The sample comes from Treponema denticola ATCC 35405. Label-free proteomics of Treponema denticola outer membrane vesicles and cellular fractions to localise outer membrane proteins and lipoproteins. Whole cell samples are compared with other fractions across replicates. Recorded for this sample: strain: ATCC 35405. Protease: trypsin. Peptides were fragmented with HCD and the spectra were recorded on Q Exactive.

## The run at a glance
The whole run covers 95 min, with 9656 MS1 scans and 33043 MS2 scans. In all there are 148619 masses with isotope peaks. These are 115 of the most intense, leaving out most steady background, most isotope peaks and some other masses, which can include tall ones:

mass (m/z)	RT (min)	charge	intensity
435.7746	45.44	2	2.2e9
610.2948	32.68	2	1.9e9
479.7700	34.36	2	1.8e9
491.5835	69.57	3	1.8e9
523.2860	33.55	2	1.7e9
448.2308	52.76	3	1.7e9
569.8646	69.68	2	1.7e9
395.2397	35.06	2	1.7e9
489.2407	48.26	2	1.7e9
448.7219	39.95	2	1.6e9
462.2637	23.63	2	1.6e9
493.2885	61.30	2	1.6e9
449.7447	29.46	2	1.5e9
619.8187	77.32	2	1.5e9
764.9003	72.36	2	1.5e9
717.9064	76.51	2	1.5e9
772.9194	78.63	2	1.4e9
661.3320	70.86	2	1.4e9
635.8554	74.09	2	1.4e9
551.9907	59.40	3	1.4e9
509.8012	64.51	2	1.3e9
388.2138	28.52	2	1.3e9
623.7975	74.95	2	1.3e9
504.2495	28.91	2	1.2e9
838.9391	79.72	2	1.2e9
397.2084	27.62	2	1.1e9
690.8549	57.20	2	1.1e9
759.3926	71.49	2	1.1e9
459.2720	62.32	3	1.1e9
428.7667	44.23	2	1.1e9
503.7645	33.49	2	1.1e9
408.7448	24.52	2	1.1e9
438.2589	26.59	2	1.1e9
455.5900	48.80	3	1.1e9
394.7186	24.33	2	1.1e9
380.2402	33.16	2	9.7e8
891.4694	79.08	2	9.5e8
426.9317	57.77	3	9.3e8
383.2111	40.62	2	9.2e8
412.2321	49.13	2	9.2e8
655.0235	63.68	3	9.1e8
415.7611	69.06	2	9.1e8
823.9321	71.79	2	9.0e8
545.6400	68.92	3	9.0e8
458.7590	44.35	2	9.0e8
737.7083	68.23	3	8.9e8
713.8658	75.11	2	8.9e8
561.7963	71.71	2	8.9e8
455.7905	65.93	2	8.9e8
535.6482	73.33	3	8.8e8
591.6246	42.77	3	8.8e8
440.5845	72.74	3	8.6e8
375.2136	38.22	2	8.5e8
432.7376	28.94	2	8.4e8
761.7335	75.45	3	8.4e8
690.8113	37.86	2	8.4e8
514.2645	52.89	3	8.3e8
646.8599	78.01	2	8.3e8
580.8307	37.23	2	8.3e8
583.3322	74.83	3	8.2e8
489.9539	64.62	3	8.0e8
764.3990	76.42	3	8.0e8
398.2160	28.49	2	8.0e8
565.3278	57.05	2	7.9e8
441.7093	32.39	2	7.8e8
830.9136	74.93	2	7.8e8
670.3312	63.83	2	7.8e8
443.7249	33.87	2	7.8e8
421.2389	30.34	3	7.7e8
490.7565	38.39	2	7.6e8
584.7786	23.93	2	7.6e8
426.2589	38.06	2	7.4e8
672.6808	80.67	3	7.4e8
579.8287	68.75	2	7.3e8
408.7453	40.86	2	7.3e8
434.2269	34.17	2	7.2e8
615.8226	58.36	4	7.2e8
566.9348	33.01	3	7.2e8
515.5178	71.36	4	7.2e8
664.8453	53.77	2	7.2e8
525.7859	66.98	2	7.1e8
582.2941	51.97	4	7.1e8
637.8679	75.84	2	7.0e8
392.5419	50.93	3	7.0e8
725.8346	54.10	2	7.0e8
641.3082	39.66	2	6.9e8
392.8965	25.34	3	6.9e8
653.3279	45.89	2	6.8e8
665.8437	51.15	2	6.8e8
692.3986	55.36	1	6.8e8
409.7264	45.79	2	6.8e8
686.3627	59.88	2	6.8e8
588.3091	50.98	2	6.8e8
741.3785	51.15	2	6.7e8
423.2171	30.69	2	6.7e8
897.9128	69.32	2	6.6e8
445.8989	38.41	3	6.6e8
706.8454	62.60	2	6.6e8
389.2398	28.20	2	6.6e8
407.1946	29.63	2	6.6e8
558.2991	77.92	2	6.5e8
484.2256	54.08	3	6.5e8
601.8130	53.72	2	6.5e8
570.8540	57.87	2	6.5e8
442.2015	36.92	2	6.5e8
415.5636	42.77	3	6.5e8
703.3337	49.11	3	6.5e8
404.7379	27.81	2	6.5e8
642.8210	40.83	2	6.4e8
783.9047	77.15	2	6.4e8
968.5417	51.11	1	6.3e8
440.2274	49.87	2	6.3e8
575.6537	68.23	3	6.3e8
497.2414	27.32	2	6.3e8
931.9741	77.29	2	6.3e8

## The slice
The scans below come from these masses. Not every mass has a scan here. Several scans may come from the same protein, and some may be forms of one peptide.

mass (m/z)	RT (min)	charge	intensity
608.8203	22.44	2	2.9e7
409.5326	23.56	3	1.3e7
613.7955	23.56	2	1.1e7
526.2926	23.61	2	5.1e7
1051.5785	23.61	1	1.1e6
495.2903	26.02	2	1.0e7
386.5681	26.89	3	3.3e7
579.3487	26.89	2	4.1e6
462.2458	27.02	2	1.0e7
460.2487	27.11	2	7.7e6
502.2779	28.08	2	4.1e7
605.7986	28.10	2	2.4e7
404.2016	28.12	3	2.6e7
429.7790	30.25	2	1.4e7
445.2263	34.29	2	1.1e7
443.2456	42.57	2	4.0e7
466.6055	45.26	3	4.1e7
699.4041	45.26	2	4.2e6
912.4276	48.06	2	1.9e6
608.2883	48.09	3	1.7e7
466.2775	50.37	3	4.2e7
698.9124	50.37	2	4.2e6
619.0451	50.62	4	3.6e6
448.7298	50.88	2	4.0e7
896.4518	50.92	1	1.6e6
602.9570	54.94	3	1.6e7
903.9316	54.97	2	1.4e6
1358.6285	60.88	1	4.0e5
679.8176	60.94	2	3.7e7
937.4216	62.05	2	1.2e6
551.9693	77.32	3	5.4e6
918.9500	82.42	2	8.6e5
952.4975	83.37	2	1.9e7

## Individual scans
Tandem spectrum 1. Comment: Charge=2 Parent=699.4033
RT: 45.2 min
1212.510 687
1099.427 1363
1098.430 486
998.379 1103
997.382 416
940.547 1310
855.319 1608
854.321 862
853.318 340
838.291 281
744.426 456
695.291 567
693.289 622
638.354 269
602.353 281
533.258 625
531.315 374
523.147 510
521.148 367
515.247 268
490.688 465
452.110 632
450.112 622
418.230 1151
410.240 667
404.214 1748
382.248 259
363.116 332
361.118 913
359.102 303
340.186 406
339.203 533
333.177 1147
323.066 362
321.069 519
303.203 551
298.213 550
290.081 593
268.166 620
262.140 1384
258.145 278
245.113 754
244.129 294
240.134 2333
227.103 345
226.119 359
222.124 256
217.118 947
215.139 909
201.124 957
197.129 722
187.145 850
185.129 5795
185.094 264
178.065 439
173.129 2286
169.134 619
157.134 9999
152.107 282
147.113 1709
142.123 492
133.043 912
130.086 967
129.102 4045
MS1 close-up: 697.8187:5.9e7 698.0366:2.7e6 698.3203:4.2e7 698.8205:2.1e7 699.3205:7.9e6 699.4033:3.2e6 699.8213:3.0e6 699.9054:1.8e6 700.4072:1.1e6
Likeliest peptide: SIEKPVAAALN[Deamidated]GVK 0.99
Fragment assignments: 147.113 [y1], 303.203 [y3], 418.230 [y4], 531.315 [y5], 602.353 [y6], 744.426 [y8], 940.547 [y10], 201.124 [b2], 129.102 [y1-H2O], 130.086 [y1-NH3], 173.129 [a2]

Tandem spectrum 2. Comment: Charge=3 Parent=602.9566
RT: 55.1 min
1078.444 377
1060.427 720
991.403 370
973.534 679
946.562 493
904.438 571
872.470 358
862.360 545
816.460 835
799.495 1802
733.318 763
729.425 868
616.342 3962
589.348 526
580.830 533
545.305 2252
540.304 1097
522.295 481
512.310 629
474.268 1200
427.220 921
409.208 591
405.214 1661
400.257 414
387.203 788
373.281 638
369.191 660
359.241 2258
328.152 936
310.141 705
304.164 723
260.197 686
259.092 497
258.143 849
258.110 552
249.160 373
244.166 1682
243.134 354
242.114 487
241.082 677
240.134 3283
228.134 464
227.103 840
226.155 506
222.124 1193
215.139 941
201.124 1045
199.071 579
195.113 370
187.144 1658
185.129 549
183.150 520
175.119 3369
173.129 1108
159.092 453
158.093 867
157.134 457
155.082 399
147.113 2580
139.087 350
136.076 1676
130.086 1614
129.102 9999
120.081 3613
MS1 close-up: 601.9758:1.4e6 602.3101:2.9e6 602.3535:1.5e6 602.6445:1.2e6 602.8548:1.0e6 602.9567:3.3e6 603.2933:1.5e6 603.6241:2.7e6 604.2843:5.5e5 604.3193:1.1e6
Likeliest peptide: KQMSEEEESLAADLAR 0.99
Fragment assignments: 175.119 [y1], 359.241 [y3], 474.268 [y4], 545.305 [y5], 616.342 [y6], 729.425 [y7], 816.460 [y8], 733.318 [b6], 862.360 [b7], 991.403 [b8], 1078.444 [b9], 158.093 [y1-NH3], 240.134 [b2-NH3], 120.081 [b2-H2O^2], 1060.427 [b9-H2O], 258.110 [AAD internal]

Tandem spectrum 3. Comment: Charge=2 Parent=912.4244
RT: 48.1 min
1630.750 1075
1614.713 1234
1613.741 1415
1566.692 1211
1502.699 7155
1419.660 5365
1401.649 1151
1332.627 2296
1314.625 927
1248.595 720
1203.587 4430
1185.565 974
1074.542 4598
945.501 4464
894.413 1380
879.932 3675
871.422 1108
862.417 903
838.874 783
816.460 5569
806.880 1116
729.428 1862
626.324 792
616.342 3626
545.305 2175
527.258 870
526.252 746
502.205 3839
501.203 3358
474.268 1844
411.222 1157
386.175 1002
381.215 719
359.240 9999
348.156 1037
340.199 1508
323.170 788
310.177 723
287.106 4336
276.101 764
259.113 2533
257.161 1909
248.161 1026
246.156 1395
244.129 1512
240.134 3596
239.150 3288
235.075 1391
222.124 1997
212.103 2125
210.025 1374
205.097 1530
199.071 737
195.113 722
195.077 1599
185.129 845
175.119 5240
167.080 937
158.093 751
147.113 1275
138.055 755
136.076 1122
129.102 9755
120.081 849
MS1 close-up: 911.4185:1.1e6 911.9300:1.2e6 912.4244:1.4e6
Likeliest peptide: KQM[Oxidation]SEEEESLAADLAR as its M+1 isotope 0.90
Fragment assignments: 175.119 [y1], 246.156 [y2], 359.240 [y3], 474.268 [y4], 545.305 [y5], 616.342 [y6], 729.428 [y7], 816.460 [y8], 945.501 [y9], 1074.542 [y10], 1203.587 [y11], 1332.627 [y12], 1419.660 [y13], 1566.692 [y14], 257.161 [b2], 158.093 [y1-NH3], 1185.565 [y11-H2O], 1314.625 [y12-H2O], 1401.649 [y13-H2O], 1502.699 [y14-CH4SO], 1630.750 [y15-CH4SO], 838.874 [y15-H2O^2], 239.150 [b2-H2O], 240.134 [b2-NH3], 340.199 [b3-CH4SO], 879.932 [parent-CH4SO^2], 185.129 [LA internal], 235.075 [M[Oxidation]S internal], 276.101 [QM[Oxidation] internal]

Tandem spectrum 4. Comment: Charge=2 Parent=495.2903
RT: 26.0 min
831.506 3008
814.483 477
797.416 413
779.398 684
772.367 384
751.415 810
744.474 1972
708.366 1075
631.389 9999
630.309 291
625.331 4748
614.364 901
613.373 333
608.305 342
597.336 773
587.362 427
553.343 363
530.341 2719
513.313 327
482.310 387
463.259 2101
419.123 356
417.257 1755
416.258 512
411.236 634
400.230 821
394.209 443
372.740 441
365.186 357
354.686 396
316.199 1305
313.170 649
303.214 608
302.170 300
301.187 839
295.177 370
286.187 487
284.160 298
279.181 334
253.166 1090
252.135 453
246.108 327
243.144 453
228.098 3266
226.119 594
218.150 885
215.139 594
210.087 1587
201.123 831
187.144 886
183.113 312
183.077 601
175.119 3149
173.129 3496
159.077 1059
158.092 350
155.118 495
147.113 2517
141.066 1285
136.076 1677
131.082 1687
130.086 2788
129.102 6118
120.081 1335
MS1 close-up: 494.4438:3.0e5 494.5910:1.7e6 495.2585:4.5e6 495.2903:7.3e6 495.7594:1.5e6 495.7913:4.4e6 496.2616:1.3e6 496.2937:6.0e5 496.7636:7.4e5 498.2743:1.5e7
Likeliest peptide: GTSITLNKR 0.99
Fragment assignments: 175.119 [y1], 303.214 [y2], 417.257 [y3], 530.341 [y4], 631.389 [y5], 316.199 [y5^2], 744.474 [y6], 372.740 [y6^2], 831.506 [y7], 416.258 [y7^2], 159.077 [b2], 246.108 [b3], 158.092 [y1-NH3], 286.187 [y2-NH3], 400.230 [y3-NH3], 513.313 [y4-NH3], 613.373 [y5-H2O], 614.364 [y5-NH3], 814.483 [y7-NH3], 141.066 [b2-H2O], 228.098 [b3-H2O], 131.082 [a2], 173.129 [SI-CO internal], 183.113 [SI-H2O internal], 187.144 [IT-CO internal], 201.123 [SI internal], 215.139 [IT internal], 243.144 [NK internal], 284.160 [TSI-H2O internal], 302.170 [TSI internal]

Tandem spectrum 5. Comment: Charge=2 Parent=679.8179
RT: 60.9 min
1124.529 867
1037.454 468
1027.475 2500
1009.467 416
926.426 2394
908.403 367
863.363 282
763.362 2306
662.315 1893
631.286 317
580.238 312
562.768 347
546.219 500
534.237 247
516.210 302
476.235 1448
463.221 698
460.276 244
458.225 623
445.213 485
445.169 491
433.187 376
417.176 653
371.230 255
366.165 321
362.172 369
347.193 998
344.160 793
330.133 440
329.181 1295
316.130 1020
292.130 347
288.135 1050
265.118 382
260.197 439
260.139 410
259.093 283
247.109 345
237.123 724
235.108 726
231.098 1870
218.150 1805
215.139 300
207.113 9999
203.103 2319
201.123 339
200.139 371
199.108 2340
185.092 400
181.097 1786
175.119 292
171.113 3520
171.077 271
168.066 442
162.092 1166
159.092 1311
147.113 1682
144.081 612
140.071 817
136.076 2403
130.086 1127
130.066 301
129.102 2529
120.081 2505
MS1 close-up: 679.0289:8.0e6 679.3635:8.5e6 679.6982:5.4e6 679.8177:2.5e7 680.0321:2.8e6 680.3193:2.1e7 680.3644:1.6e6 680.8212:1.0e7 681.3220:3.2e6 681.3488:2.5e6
Likeliest peptide: SFPTYTWEEAK 0.99
Fragment assignments: 147.113 [y1], 218.150 [y2], 347.193 [y3], 476.235 [y4], 662.315 [y5], 763.362 [y6], 926.426 [y7], 1027.475 [y8], 1124.529 [y9], 562.768 [y9^2], 235.108 [b2], 129.102 [y1-H2O], 130.086 [y1-NH3], 200.139 [y2-H2O], 201.123 [y2-NH3], 329.181 [y3-H2O], 458.225 [y4-H2O], 1009.467 [y8-H2O], 207.113 [a2], 171.113 [PT-CO internal], 181.097 [PT-H2O internal], 199.108 [PT internal], 231.098 [EE-CO internal], 237.123 [TY-CO internal], 247.109 [TY-H2O internal], 259.093 [EE internal], 260.139 [TW-CO internal], 265.118 [TY internal], 288.135 [TW internal], 316.130 [WE internal], 344.160 [PTY-H2O internal], 362.172 [PTY internal], 366.165 [TYT internal], 417.176 [TWE internal], 445.169 [WEE internal], 463.221 [PTYT internal], 516.210 [WEEA internal], 546.219 [TWEE internal], 580.238 [YTWE internal], 120.081 [imm(F)], 136.076 [imm(Y)], 159.092 [imm(W)]

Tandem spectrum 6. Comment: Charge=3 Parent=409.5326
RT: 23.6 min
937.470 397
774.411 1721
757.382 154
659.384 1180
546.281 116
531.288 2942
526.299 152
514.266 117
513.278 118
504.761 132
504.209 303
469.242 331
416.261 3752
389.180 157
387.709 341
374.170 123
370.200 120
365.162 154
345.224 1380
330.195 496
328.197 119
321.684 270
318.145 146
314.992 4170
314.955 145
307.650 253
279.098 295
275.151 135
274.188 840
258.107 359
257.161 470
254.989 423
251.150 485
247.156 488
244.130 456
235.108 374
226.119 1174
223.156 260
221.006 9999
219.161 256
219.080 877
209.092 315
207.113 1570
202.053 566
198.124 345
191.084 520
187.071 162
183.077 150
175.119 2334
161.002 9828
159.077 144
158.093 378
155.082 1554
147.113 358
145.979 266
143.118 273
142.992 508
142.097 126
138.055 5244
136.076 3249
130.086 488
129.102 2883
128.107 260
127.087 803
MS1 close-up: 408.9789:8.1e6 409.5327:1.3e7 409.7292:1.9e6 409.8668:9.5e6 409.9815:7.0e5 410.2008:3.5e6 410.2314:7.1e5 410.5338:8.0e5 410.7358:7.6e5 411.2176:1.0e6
Likeliest peptide: AM[Oxidation]AYDKDAAVR 0.99
Fragment assignments: 175.119 [y1], 274.188 [y2], 345.224 [y3], 416.261 [y4], 531.288 [y5], 659.384 [y6], 330.195 [y6^2], 774.411 [y7], 387.709 [y7^2], 937.470 [y8], 469.242 [y8^2], 504.761 [y9^2], 219.080 [b2], 158.093 [y1-NH3], 257.161 [y2-NH3], 328.197 [y3-NH3], 513.278 [y5-H2O], 514.266 [y5-NH3], 321.684 [y6-NH3^2], 757.382 [y7-NH3], 155.082 [b2-CH4SO], 226.119 [b3-CH4SO], 389.180 [b4-CH4SO], 504.209 [b5-CH4SO], 191.084 [a2], 258.107 [DAA internal], 136.076 [imm(Y)]

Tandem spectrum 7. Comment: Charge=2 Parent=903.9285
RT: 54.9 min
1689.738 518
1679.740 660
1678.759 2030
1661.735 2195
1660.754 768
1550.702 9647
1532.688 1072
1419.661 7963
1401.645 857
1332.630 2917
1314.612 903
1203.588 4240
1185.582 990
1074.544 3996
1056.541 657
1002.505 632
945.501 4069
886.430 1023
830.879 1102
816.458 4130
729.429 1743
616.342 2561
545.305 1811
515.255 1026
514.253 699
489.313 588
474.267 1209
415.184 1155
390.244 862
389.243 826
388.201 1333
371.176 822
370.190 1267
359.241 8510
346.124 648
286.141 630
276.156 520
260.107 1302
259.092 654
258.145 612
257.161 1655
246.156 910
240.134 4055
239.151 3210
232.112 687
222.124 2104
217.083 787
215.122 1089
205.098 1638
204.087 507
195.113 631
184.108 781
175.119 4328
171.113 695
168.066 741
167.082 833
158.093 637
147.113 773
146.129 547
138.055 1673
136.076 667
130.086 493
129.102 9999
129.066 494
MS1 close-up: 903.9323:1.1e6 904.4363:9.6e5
The same neutral mass as scan 2, in a different charge state and at about the same time. Shared peaks include scan 2's y1, y3, y4, y5, y6, y7 and y8.
Likeliest peptide: KQMSEEEESLAADLAR 0.99
Fragment assignments: 175.119 [y1], 246.156 [y2], 359.241 [y3], 474.267 [y4], 545.305 [y5], 616.342 [y6], 729.429 [y7], 816.458 [y8], 945.501 [y9], 1074.544 [y10], 1203.588 [y11], 1332.630 [y12], 1419.661 [y13], 1550.702 [y14], 1678.759 [y15], 257.161 [b2], 388.201 [b3], 158.093 [y1-NH3], 1056.541 [y10-H2O], 1185.582 [y11-H2O], 1314.612 [y12-H2O], 1401.645 [y13-H2O], 1532.688 [y14-H2O], 1660.754 [y15-H2O], 1661.735 [y15-NH3], 830.879 [y15-H2O^2], 239.151 [b2-H2O], 240.134 [b2-NH3], 370.190 [b3-H2O], 371.176 [b3-NH3], 217.083 [SE internal], 232.112 [QM-CO internal], 259.092 [EE internal], 260.107 [QM internal], 346.124 [SEE internal]

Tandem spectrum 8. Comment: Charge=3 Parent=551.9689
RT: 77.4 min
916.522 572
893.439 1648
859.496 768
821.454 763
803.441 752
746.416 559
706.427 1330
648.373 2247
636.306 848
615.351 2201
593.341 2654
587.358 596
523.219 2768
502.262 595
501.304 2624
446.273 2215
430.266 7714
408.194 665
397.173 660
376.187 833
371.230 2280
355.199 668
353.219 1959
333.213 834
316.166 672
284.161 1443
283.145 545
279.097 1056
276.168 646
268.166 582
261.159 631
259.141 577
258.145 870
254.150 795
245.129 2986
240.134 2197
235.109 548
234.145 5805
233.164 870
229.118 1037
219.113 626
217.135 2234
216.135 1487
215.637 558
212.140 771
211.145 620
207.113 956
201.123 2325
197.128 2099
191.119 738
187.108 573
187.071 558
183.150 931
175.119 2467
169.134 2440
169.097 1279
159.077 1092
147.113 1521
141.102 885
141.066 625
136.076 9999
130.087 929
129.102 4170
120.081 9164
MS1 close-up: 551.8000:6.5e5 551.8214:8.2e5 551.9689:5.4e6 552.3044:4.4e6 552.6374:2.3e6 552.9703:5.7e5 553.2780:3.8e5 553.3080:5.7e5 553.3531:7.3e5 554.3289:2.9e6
Likeliest peptide: KELPFYDLFAPVSK 0.99
Fragment assignments: 147.113 [y1], 234.145 [y2], 333.213 [y3], 430.266 [y4], 215.637 [y4^2], 501.304 [y5], 648.373 [y6], 258.145 [b2], 371.230 [b3], 615.351 [b5], 893.439 [b7], 129.102 [y1-H2O], 130.087 [y1-NH3], 216.135 [y2-H2O], 240.134 [b2-H2O], 353.219 [b3-H2O], 587.358 [a5], 141.102 [AP-CO internal], 169.097 [AP internal], 169.134 [PV-CO internal], 183.150 [LP-CO internal], 187.108 [VS internal], 191.119 [FA-CO internal], 197.128 [PV internal], 201.123 [DL-CO internal], 211.145 [LP internal], 217.135 [PF-CO internal], 219.113 [FA internal], 229.118 [DL internal], 233.164 [LF-CO internal], 245.129 [PF internal], 261.159 [LF internal], 268.166 [APV internal], 279.097 [YD internal], 284.161 [PVS internal], 316.166 [FAP internal], 355.199 [APVS internal], 376.187 [DLF internal], 408.194 [PFY internal], 523.219 [PFYD internal], 636.306 [PFYDL internal], 120.081 [imm(F)], 136.076 [imm(Y)]

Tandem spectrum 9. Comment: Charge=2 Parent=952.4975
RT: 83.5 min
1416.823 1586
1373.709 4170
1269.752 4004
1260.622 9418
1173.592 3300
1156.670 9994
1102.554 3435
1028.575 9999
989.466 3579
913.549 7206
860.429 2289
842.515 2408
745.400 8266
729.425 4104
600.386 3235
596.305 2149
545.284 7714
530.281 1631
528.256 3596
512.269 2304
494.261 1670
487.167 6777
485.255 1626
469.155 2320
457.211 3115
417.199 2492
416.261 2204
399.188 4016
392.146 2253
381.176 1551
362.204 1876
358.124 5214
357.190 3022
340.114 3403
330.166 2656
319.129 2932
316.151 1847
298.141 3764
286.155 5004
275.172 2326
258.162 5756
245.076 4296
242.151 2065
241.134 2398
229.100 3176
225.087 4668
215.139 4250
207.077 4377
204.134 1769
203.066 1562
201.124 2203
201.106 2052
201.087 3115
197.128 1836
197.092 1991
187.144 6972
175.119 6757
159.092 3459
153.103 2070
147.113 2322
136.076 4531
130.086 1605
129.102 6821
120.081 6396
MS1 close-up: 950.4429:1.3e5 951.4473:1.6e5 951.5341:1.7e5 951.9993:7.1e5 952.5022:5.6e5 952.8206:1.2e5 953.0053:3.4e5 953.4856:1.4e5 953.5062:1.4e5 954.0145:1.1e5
Likeliest peptide: TLDSLISAIEDSLPSWR as its M+1 isotope 0.99
Fragment assignments: 175.119 [y1], 545.284 [y4], 745.400 [y6], 860.429 [y7], 989.466 [y8], 1102.554 [y9], 1173.592 [y10], 1260.622 [y11], 1373.709 [y12], 215.139 [b2], 330.166 [b3], 417.199 [b4], 530.281 [b5], 528.256 [y4-NH3], 197.128 [b2-H2O], 399.188 [b4-H2O], 512.269 [b5-H2O], 187.144 [a2], 298.141 [LDS-H2O internal], 316.151 [LDS internal], 159.092 [imm(W)]

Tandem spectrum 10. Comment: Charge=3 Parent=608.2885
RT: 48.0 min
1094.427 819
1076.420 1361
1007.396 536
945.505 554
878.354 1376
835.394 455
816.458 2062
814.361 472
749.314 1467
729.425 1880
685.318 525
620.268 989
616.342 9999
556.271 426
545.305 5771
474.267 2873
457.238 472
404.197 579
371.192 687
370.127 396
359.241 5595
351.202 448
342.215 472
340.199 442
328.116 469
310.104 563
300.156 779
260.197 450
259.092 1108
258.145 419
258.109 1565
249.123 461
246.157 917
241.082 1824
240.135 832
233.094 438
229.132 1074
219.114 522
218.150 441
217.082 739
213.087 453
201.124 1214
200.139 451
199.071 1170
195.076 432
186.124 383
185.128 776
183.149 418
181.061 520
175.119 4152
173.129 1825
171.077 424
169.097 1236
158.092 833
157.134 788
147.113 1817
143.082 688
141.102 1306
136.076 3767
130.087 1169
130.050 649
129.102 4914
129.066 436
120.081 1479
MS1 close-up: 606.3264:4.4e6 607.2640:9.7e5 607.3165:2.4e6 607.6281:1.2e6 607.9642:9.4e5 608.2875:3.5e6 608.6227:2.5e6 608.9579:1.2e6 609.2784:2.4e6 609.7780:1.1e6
Against scan 2, this peptide measures about 16.00 Da heavier. The peaks in common include scan 2's y1, y3, y4, y5, y6, y7 and y8. Moved by the same mass: that scan's b6 to 749.314, b7 to 878.354, b8 to 1007.396, b9 to 1094.427.
Likeliest peptide: KQM[Oxidation]SEEEESLAADLAR 0.99
Fragment assignments: 175.119 [y1], 246.157 [y2], 359.241 [y3], 474.267 [y4], 545.305 [y5], 616.342 [y6], 729.425 [y7], 816.458 [y8], 945.505 [y9], 404.197 [b3], 620.268 [b5], 749.314 [b6], 878.354 [b7], 1007.396 [b8], 1094.427 [b9], 158.092 [y1-NH3], 229.132 [y2-NH3], 342.215 [y3-NH3], 457.238 [y4-NH3], 240.135 [b2-NH3], 120.081 [b2-H2O^2], 340.199 [b3-CH4SO], 556.271 [b5-CH4SO], 685.318 [b6-CH4SO], 814.361 [b7-CH4SO], 1076.420 [b9-H2O], 143.082 [AA internal], 157.134 [LA-CO internal], 173.129 [SL-CO internal], 185.128 [LA internal], 199.071 [SE-H2O internal], 201.124 [SL internal], 217.082 [SE internal], 241.082 [EE-H2O internal], 258.109 [AAD internal], 259.092 [EE internal], 300.156 [ADL internal], 371.192 [LAAD internal]

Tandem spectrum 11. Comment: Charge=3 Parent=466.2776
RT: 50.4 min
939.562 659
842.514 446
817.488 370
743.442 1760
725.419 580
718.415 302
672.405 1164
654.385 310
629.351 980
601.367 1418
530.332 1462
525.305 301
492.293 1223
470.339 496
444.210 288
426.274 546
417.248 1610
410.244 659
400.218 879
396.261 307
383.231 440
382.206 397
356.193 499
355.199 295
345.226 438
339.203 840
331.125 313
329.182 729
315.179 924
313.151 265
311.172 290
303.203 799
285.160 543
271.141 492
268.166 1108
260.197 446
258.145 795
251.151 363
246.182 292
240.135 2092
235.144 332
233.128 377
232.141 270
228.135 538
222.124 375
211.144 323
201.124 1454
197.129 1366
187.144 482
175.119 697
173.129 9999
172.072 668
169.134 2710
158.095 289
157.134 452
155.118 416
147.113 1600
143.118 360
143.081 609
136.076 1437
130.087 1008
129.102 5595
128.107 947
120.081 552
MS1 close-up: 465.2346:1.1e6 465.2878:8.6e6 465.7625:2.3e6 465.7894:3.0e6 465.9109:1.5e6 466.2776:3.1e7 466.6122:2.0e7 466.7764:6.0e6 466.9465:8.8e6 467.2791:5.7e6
Compared with scan 1, the neutral mass is about 0.98 Da lighter. The peaks in common include that scan's b2, y1 and y3. Shifted by that mass: that scan's y4 to 417.248, y5 to 530.332, y6 to 601.367, y8 to 743.442, y10 to 939.562.
Likeliest peptide: SIEKPVAAALNGVK 0.99
Fragment assignments: 147.113 [y1], 246.182 [y2], 303.203 [y3], 417.248 [y4], 530.332 [y5], 601.367 [y6], 672.405 [y7], 743.442 [y8], 842.514 [y9], 939.562 [y10], 201.124 [b2], 654.385 [b6], 725.419 [b7], 129.102 [y1-H2O], 130.087 [y1-NH3], 400.218 [y4-NH3], 173.129 [a2], 143.081 [AA internal], 169.134 [PV-CO internal], 172.072 [NG internal], 197.129 [PV internal], 228.135 [LN internal], 240.135 [EK-H2O internal], 258.145 [EK internal], 268.166 [PVA internal], 271.141 [NGV internal], 339.203 [PVAA internal], 355.199 [EKP internal], 356.193 [ALNG internal], 396.261 [KPVA internal], 410.244 [PVAAA internal]

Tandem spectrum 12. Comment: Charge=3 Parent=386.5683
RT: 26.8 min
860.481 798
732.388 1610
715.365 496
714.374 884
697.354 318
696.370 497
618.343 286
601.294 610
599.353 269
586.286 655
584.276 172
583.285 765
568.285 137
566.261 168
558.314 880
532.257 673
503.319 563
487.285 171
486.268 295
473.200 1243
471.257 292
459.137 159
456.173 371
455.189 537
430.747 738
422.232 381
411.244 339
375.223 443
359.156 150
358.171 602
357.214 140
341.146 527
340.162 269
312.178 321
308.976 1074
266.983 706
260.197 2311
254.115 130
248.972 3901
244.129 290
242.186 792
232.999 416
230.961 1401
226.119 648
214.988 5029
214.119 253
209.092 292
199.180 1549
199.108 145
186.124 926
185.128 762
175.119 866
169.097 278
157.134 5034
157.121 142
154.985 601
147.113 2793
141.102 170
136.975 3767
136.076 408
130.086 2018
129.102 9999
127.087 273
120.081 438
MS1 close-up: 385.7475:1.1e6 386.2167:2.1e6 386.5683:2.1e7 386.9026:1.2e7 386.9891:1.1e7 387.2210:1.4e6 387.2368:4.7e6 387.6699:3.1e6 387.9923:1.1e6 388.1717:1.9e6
Likeliest peptide: ALIKNDKDLK 0.99
Fragment assignments: 147.113 [y1], 260.197 [y2], 375.223 [y3], 503.319 [y4], 618.343 [y5], 732.388 [y6], 860.481 [y7], 430.747 [y7^2], 487.285 [y8^2], 185.128 [b2], 129.102 [y1-H2O], 130.086 [y1-NH3], 242.186 [y2-H2O], 357.214 [y3-H2O], 714.374 [y6-H2O], 715.365 [y6-NH3], 422.232 [y7-NH3^2], 157.134 [a2], 358.171 [KND internal], 359.156 [DKD internal], 471.257 [IKND internal], 473.200 [NDKD internal], 486.268 [KNDK internal]

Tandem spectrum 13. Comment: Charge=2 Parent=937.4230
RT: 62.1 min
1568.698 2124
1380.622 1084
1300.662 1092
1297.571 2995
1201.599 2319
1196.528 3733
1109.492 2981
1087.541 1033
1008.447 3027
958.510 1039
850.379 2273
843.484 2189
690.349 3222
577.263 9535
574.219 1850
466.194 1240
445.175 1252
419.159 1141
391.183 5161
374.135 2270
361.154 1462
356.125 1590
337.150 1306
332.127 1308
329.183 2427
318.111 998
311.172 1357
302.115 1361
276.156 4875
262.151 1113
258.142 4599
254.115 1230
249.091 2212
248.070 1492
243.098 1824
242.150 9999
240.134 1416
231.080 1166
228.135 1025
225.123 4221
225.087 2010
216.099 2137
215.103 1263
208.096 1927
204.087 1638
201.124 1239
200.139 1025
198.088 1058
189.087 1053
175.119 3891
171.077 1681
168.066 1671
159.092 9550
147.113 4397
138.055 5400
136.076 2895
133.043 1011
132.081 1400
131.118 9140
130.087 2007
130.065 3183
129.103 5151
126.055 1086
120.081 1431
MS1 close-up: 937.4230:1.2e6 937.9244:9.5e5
Likeliest peptide: LQSTM[Oxidation]TSTASC[Carbamidomethyl]IWDEK 0.99
Fragment assignments: 147.113 [y1], 276.156 [y2], 391.183 [y3], 690.349 [y5], 850.379 [y6], 1008.447 [y8], 1109.492 [y9], 1196.528 [y10], 242.150 [b2], 329.183 [b3], 577.263 [b5], 1297.571 [b12], 129.103 [y1-H2O], 130.087 [y1-NH3], 258.142 [y2-H2O], 1380.622 [y12-CH4SO], 1568.698 [y14-CH4SO], 225.123 [b2-NH3], 311.172 [b3-H2O], 171.077 [ST-H2O internal], 189.087 [ST internal], 198.088 [QS-H2O internal], 216.099 [QS internal], 231.080 [TM[Oxidation]-H2O internal], 248.070 [SC[Carbamidomethyl] internal], 249.091 [TM[Oxidation] internal], 302.115 [WD internal], 361.154 [SC[Carbamidomethyl]I internal], 133.043 [imm(C(cam))], 159.092 [imm(W)]

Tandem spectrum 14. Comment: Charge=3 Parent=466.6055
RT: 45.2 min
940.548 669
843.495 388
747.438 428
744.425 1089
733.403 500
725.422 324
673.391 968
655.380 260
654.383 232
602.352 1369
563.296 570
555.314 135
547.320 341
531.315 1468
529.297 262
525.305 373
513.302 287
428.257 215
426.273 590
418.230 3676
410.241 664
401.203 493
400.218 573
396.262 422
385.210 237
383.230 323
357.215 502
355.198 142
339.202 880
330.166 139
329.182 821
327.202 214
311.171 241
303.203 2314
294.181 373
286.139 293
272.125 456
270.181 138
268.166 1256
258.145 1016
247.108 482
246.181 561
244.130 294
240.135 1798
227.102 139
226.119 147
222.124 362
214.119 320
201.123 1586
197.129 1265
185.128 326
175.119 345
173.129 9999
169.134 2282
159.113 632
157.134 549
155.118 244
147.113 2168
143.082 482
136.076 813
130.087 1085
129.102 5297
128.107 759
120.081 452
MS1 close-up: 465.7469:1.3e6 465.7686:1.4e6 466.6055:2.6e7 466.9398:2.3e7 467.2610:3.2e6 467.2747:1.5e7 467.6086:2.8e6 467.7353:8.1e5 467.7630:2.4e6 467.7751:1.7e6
Same neutral mass as scan 1, at another charge and at about the same time. Shared peaks include that scan's b2, y1, y3, y4, y5, y6, y8 and y10.
Likeliest peptide: SIEKPVAAALN[Deamidated]GVK 0.99
Fragment assignments: 147.113 [y1], 246.181 [y2], 303.203 [y3], 418.230 [y4], 531.315 [y5], 602.352 [y6], 673.391 [y7], 744.425 [y8], 843.495 [y9], 940.548 [y10], 201.123 [b2], 330.166 [b3], 555.314 [b5], 654.383 [b6], 725.422 [b7], 129.102 [y1-H2O], 130.087 [y1-NH3], 400.218 [y4-H2O], 401.203 [y4-NH3], 173.129 [a2], 143.082 [AA internal], 157.134 [AL-CO internal], 169.134 [PV-CO internal], 185.128 [AL internal], 197.129 [PV internal], 214.119 [AAA internal], 240.135 [EK-H2O internal], 258.145 [EK internal], 268.166 [PVA internal], 272.125 [N[Deamidated]GV internal], 286.139 [LN[Deamidated]G internal], 327.202 [AAAL internal], 339.202 [PVAA internal], 355.198 [EKP internal], 385.210 [LN[Deamidated]GV internal], 396.262 [KPVA internal], 410.241 [PVAAA internal]

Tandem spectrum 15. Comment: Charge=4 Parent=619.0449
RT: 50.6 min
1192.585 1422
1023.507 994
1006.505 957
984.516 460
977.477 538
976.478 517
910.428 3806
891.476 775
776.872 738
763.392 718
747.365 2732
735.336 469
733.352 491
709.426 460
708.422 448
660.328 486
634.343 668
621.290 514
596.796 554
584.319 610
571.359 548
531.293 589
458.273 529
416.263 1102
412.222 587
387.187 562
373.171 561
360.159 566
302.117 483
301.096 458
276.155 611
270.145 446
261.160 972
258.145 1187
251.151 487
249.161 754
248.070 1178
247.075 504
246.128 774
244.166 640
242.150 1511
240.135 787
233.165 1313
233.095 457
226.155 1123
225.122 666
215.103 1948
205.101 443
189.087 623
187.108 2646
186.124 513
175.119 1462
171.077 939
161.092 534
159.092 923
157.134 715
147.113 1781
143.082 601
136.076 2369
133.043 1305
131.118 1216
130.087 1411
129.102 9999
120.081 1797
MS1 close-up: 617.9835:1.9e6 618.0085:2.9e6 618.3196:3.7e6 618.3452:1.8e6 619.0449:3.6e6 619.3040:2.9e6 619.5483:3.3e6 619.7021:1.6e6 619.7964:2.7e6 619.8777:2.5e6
Against scan 13, this peptide measures about 599.32 Da heavier. Shared peaks include scan 13's b2, y1 and y2.
Likeliest peptide: LQSTMTSTASC[Carbamidomethyl]IWDEKTKEEK 0.90
Fragment assignments: 147.113 [y1], 276.155 [y2], 634.343 [y5], 891.476 [y7], 1006.505 [y8], 1192.585 [y9], 596.796 [y9^2], 733.352 [y11^2], 776.872 [y12^2], 242.150 [b2], 129.102 [y1-H2O], 130.087 [y1-NH3], 258.145 [y2-H2O], 387.187 [y3-H2O], 225.122 [b2-NH3], 412.222 [b4-H2O], 373.171 [DEK internal], 133.043 [imm(C(cam))], 159.092 [imm(W)]

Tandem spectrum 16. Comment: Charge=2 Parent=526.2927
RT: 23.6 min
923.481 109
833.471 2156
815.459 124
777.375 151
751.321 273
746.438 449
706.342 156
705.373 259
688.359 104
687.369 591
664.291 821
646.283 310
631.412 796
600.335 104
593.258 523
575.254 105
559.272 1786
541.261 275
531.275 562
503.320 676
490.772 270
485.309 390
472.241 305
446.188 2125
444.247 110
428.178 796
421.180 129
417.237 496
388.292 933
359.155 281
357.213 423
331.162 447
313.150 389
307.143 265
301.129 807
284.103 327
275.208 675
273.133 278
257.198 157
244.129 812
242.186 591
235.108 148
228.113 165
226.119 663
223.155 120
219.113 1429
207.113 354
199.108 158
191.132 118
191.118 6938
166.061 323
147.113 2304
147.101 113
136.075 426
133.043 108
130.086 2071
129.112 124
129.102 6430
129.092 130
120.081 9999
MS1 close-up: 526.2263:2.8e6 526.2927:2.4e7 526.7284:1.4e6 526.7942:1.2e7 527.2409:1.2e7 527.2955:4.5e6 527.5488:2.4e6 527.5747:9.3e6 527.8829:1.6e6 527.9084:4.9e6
Likeliest peptide: AFSDKDLKK 0.99
Fragment assignments: 147.113 [y1], 275.208 [y2], 388.292 [y3], 503.320 [y4], 631.412 [y5], 746.438 [y6], 833.471 [y7], 417.237 [y7^2], 490.772 [y8^2], 219.113 [b2], 664.291 [b6], 777.375 [b7], 129.102 [y1-H2O], 130.086 [y1-NH3], 257.198 [y2-H2O], 485.309 [y4-H2O], 815.459 [y7-H2O], 646.283 [b6-H2O], 191.118 [a2], 207.113 [FS-CO internal], 235.108 [FS internal], 242.186 [LK internal], 244.129 [DK internal], 313.150 [SDK-H2O internal], 331.162 [SDK internal], 357.213 [KDL internal], 359.155 [DKD internal], 446.188 [SDKD internal], 472.241 [DKDL internal], 120.081 [imm(F)]

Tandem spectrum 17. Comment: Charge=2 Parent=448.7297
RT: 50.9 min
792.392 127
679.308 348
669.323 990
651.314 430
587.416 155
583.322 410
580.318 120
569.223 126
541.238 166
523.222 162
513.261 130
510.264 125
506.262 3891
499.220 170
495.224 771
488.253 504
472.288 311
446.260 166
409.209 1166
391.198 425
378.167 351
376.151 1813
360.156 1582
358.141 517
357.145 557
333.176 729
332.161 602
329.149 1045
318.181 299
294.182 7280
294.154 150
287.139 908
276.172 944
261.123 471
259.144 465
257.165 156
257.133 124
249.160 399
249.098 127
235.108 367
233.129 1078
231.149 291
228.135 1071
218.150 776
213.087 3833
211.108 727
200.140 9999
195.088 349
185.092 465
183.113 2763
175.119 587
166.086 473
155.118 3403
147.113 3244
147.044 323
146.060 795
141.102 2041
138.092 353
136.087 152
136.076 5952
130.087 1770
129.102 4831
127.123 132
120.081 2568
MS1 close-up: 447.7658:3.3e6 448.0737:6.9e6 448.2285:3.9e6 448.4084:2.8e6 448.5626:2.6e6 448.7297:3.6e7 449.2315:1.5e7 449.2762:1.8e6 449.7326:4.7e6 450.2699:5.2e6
Likeliest peptide: NIYPDFK 0.99
Fragment assignments: 147.113 [y1], 294.182 [y2], 409.209 [y3], 506.262 [y4], 669.323 [y5], 228.135 [b2], 391.198 [b3], 488.253 [b4], 129.102 [y1-H2O], 130.087 [y1-NH3], 276.172 [y2-H2O], 651.314 [y5-H2O], 211.108 [b2-NH3], 200.140 [a2], 185.092 [PD-CO internal], 213.087 [PD internal], 233.129 [YP-CO internal], 261.123 [YP internal], 360.156 [PDF internal], 376.151 [YPD internal], 523.222 [YPDF internal], 120.081 [imm(F)], 136.076 [imm(Y)]

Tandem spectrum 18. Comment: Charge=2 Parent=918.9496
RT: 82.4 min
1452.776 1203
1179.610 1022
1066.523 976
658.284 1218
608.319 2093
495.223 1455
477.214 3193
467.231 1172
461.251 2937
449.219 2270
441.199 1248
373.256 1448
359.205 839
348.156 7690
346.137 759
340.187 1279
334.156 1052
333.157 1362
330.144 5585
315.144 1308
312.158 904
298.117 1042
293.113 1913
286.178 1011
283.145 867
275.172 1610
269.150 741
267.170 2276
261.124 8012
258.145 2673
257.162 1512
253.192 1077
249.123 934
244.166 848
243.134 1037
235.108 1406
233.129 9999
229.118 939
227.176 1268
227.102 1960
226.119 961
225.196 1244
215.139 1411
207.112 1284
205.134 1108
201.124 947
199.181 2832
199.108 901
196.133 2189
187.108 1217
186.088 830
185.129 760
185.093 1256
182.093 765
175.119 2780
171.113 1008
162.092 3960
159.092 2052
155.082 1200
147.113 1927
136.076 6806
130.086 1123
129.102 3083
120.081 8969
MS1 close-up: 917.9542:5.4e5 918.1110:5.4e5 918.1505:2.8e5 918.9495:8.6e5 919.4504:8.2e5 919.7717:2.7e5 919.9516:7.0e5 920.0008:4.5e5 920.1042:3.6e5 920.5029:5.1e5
Likeliest peptide: [Delta:H(2)C(2)]-YASFYLEDTLFWQK 0.90
Fragment assignments: 147.113 [y1], 275.172 [y2], 461.251 [y3], 608.319 [y4], 1066.523 [y8], 1179.610 [y9], 261.124 [b2], 348.156 [b3], 495.223 [b4], 658.284 [b5], 129.102 [y1-H2O], 130.086 [y1-NH3], 257.162 [y2-H2O], 258.145 [y2-NH3], 330.144 [b3-H2O], 477.214 [b4-H2O], 162.092 [a1], 233.129 [a2], 467.231 [a4], 207.112 [SF-CO internal], 215.139 [TL internal], 235.108 [SF internal], 243.134 [LE internal], 315.144 [WQ internal], 334.156 [FW internal], 120.081 [imm(F)], 136.076 [imm(Y)], 159.092 [imm(W)]

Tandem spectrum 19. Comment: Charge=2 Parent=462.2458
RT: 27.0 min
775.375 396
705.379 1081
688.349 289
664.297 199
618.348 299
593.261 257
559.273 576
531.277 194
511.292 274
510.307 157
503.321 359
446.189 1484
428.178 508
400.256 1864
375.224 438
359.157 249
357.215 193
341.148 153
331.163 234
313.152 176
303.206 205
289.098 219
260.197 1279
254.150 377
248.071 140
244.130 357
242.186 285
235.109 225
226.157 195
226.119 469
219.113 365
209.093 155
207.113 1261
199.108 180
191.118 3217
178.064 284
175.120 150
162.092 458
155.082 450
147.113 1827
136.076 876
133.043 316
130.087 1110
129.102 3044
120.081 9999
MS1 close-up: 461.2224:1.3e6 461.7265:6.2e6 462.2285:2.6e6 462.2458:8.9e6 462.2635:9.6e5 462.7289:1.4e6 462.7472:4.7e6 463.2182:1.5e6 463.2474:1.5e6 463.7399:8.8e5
Relative to scan 16, the neutral mass is about 128.09 Da lighter. Recurring here: scan 16's b2, b6 and y1. Shifted by that mass: that scan's y3 to 260.197 (y2 here), y4 to 375.224 (y3 here), y5 to 503.321 (y4 here), y6 to 618.348 (y5 here), y7 to 705.379 (y6 here).
Likeliest peptide: AFSDKDLK 0.99
Fragment assignments: 147.113 [y1], 260.197 [y2], 375.224 [y3], 503.321 [y4], 618.348 [y5], 705.379 [y6], 219.113 [b2], 664.297 [b6], 129.102 [y1-H2O], 130.087 [y1-NH3], 242.186 [y2-H2O], 357.215 [y3-H2O], 688.349 [y6-NH3], 191.118 [a2], 207.113 [FS-CO internal], 235.109 [FS internal], 244.130 [DK internal], 313.152 [SDK-H2O internal], 331.163 [SDK internal], 359.157 [DKD internal], 446.189 [SDKD internal], 120.081 [imm(F)]

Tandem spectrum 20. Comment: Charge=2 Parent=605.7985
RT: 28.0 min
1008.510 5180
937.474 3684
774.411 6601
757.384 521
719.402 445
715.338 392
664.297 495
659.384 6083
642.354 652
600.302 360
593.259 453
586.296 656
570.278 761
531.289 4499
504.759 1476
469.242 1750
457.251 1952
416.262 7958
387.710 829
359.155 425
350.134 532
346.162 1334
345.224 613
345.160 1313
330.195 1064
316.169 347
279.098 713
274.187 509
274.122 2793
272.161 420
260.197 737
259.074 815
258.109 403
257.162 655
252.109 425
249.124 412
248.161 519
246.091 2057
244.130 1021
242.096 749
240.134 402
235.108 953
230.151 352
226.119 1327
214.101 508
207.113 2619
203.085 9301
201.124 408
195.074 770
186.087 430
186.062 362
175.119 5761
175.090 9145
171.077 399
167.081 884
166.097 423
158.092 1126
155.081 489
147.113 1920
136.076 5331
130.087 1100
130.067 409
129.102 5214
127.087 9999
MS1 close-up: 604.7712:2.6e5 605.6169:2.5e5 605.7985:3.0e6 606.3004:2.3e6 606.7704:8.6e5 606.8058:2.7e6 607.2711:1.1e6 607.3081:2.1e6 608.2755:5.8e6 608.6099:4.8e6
Relative to scan 6, this peptide measures about 15.99 Da lighter. The peaks in common include that scan's y5, y6, y6^2, y7, y7^2, y8, y8^2 and y9^2. Shifted by that mass: that scan's b2 to 203.085.
Likeliest peptide: AMAYDKDAAVR 0.99
Fragment assignments: 175.119 [y1], 274.187 [y2], 345.224 [y3], 416.262 [y4], 531.289 [y5], 659.384 [y6], 330.195 [y6^2], 774.411 [y7], 387.710 [y7^2], 937.474 [y8], 469.242 [y8^2], 1008.510 [y9], 504.759 [y9^2], 570.278 [y10^2], 203.085 [b2], 274.122 [b3], 158.092 [y1-NH3], 257.162 [y2-NH3], 642.354 [y6-NH3], 757.384 [y7-NH3], 175.090 [a2], 207.113 [AY-CO internal], 235.108 [AY internal], 244.130 [DK internal], 258.109 [DAA internal], 279.098 [YD internal], 350.134 [AYD internal], 359.155 [DKD internal], 136.076 [imm(Y)]

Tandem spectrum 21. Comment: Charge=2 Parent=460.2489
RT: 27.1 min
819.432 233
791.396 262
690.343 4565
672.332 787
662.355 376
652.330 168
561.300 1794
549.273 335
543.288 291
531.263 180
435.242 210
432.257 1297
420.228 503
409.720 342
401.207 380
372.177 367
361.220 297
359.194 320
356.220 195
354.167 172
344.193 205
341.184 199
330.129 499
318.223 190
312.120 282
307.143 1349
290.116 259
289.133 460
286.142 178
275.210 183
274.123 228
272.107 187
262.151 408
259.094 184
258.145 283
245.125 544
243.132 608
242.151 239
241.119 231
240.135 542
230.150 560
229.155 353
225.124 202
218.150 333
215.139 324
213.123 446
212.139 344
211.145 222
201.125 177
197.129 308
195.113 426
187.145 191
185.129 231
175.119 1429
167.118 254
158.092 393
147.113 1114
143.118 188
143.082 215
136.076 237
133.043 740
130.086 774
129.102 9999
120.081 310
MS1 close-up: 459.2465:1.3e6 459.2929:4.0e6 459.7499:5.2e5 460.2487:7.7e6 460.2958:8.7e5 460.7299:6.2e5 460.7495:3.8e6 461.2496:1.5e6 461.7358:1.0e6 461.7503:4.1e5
Likeliest peptide: KELELC[Carbamidomethyl]K 0.99
Fragment assignments: 147.113 [y1], 307.143 [y2], 420.228 [y3], 549.273 [y4], 662.355 [y5], 791.396 [y6], 258.145 [b2], 129.102 [y1-H2O], 130.086 [y1-NH3], 289.133 [y2-H2O], 290.116 [y2-NH3], 531.263 [y4-H2O], 240.135 [b2-H2O], 241.119 [b2-NH3], 230.150 [a2], 133.043 [imm(C(cam))]

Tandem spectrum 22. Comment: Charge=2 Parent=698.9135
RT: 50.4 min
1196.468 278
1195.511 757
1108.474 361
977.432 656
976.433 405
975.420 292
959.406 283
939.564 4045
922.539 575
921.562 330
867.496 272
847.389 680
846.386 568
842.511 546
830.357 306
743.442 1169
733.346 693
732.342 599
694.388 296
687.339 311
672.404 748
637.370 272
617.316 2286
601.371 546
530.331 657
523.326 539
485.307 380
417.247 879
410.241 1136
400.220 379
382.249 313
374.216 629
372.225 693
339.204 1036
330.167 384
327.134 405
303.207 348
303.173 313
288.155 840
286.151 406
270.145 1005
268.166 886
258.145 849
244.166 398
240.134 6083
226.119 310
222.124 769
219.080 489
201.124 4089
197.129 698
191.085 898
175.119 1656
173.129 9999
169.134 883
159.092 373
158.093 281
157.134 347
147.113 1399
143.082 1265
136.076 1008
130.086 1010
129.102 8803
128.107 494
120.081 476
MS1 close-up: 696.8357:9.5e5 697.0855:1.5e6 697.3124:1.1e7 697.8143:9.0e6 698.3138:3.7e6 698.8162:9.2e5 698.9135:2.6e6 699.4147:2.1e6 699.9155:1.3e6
The same neutral mass as scan 11, at another charge and at about the same time. Shared peaks include scan 11's y1, y4, y5, y6, y7, y8, y9 and y10.
Likeliest peptide: SIEKPVAAALNGVK 0.99
Fragment assignments: 147.113 [y1], 417.247 [y4], 530.331 [y5], 601.371 [y6], 672.404 [y7], 743.442 [y8], 372.225 [y8^2], 842.511 [y9], 939.564 [y10], 201.124 [b2], 330.167 [b3], 867.496 [b9], 129.102 [y1-H2O], 130.086 [y1-NH3], 400.220 [y4-NH3], 922.539 [y10-NH3], 173.129 [a2], 268.166 [PVA internal], 339.204 [PVAA internal], 410.241 [PVAAA internal], 523.326 [PVAAAL internal]

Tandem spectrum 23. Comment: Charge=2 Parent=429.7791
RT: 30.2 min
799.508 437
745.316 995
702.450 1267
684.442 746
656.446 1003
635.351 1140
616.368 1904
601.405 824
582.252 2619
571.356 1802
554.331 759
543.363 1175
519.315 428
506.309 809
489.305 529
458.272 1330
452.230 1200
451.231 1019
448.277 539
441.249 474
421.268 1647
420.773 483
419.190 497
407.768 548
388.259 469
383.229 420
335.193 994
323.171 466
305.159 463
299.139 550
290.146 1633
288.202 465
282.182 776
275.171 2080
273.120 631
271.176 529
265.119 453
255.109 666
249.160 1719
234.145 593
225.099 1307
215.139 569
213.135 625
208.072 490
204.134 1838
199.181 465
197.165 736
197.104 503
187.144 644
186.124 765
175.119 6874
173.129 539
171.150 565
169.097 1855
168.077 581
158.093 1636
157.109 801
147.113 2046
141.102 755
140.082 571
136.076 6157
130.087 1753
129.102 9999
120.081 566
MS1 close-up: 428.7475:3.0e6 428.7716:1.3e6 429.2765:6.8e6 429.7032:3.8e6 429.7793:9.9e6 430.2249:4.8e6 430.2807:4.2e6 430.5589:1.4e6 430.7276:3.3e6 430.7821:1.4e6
Likeliest peptide: KIPALTSK as its M+1 isotope 0.90
Fragment assignments: 147.113 [y1], 234.145 [y2], 335.193 [y3], 448.277 [y4], 519.315 [y5], 616.368 [y6], 129.102 [y1-H2O], 130.087 [y1-NH3]
Likely co-fragmented peptide: RTTVLIR, charge 2, m/z 429.78; its peaks: 175.119 [y1], 288.202 [y2], 458.272 [b4], 571.356 [b5], 601.405 [y5], 684.442 [b6], 702.450 [y6]

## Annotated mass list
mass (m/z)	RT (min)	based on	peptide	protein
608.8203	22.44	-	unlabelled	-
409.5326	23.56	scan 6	AM[Oxidation]AYDKDAAVR	Oligoendopeptidase F, putative (Q73L64)
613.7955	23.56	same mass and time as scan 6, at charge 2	AM[Oxidation]AYDKDAAVR	Oligoendopeptidase F, putative (Q73L64)
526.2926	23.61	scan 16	AFSDKDLKK	Oligoendopeptidase F, putative (Q73L64)
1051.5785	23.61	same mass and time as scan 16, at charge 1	AFSDKDLKK	Oligoendopeptidase F, putative (Q73L64)
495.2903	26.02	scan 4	GTSITLNKR	Oligoendopeptidase F, putative (Q73L64)
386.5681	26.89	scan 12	ALIKNDKDLK	Oligoendopeptidase F, putative (Q73L64)
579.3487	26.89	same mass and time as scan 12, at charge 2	ALIKNDKDLK	Oligoendopeptidase F, putative (Q73L64)
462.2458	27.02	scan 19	AFSDKDLK	Oligoendopeptidase F, putative (Q73L64)
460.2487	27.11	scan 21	KELELC[Carbamidomethyl]K	Oligoendopeptidase F, putative (Q73L64)
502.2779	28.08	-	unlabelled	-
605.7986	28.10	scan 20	AMAYDKDAAVR	Oligoendopeptidase F, putative (Q73L64)
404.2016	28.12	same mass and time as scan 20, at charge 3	AMAYDKDAAVR	Oligoendopeptidase F, putative (Q73L64)
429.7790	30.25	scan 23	KIPALTSK as its M+1 isotope	Oligoendopeptidase F, putative (Q73L64)
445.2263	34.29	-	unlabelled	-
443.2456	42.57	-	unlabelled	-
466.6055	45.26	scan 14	SIEKPVAAALN[Deamidated]GVK	Oligoendopeptidase F, putative (Q73L64)
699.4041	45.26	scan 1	SIEKPVAAALN[Deamidated]GVK	Oligoendopeptidase F, putative (Q73L64)
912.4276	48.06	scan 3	KQM[Oxidation]SEEEESLAADLAR as its M+1 isotope	Oligoendopeptidase F, putative (Q73L64)
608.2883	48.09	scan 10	KQM[Oxidation]SEEEESLAADLAR	Oligoendopeptidase F, putative (Q73L64)
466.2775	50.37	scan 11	SIEKPVAAALNGVK	Oligoendopeptidase F, putative (Q73L64)
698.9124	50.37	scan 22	SIEKPVAAALNGVK	Oligoendopeptidase F, putative (Q73L64)
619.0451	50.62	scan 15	LQSTMTSTASC[Carbamidomethyl]IWDEKTKEEK	Oligoendopeptidase F, putative (Q73L64)
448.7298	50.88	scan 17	NIYPDFK	Oligoendopeptidase F, putative (Q73L64)
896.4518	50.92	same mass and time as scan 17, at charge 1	NIYPDFK	Oligoendopeptidase F, putative (Q73L64)
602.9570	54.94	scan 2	KQMSEEEESLAADLAR	Oligoendopeptidase F, putative (Q73L64)
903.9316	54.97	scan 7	KQMSEEEESLAADLAR	Oligoendopeptidase F, putative (Q73L64)
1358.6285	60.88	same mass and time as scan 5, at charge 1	SFPTYTWEEAK	Oligoendopeptidase F, putative (Q73L64)
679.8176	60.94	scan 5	SFPTYTWEEAK	Oligoendopeptidase F, putative (Q73L64)
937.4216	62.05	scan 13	LQSTM[Oxidation]TSTASC[Carbamidomethyl]IWDEK	Oligoendopeptidase F, putative (Q73L64)
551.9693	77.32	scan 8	KELPFYDLFAPVSK	Oligoendopeptidase F, putative (Q73L64)
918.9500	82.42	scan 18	[Delta:H(2)C(2)]-YASFYLEDTLFWQK	Oligoendopeptidase F, putative (Q73L64)
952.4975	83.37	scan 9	TLDSLISAIEDSLPSWR as its M+1 isotope	Oligoendopeptidase F, putative (Q73L64)

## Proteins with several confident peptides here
- Scans 1, 2, 3, 4, 5, 6, 7, 8, 9, 10, 11, 12, 13, 14, 15, 16, 17, 18, 19, 20, 21, 22 and 23: 16 peptides of Oligoendopeptidase F, putative (TDE_2001, Q73L64). These scans cover residues 13-19, 29-36, 43-51, 121-160, 169-189, 196-206, 212-241, 262-278 and 291-315 of its 597 residues.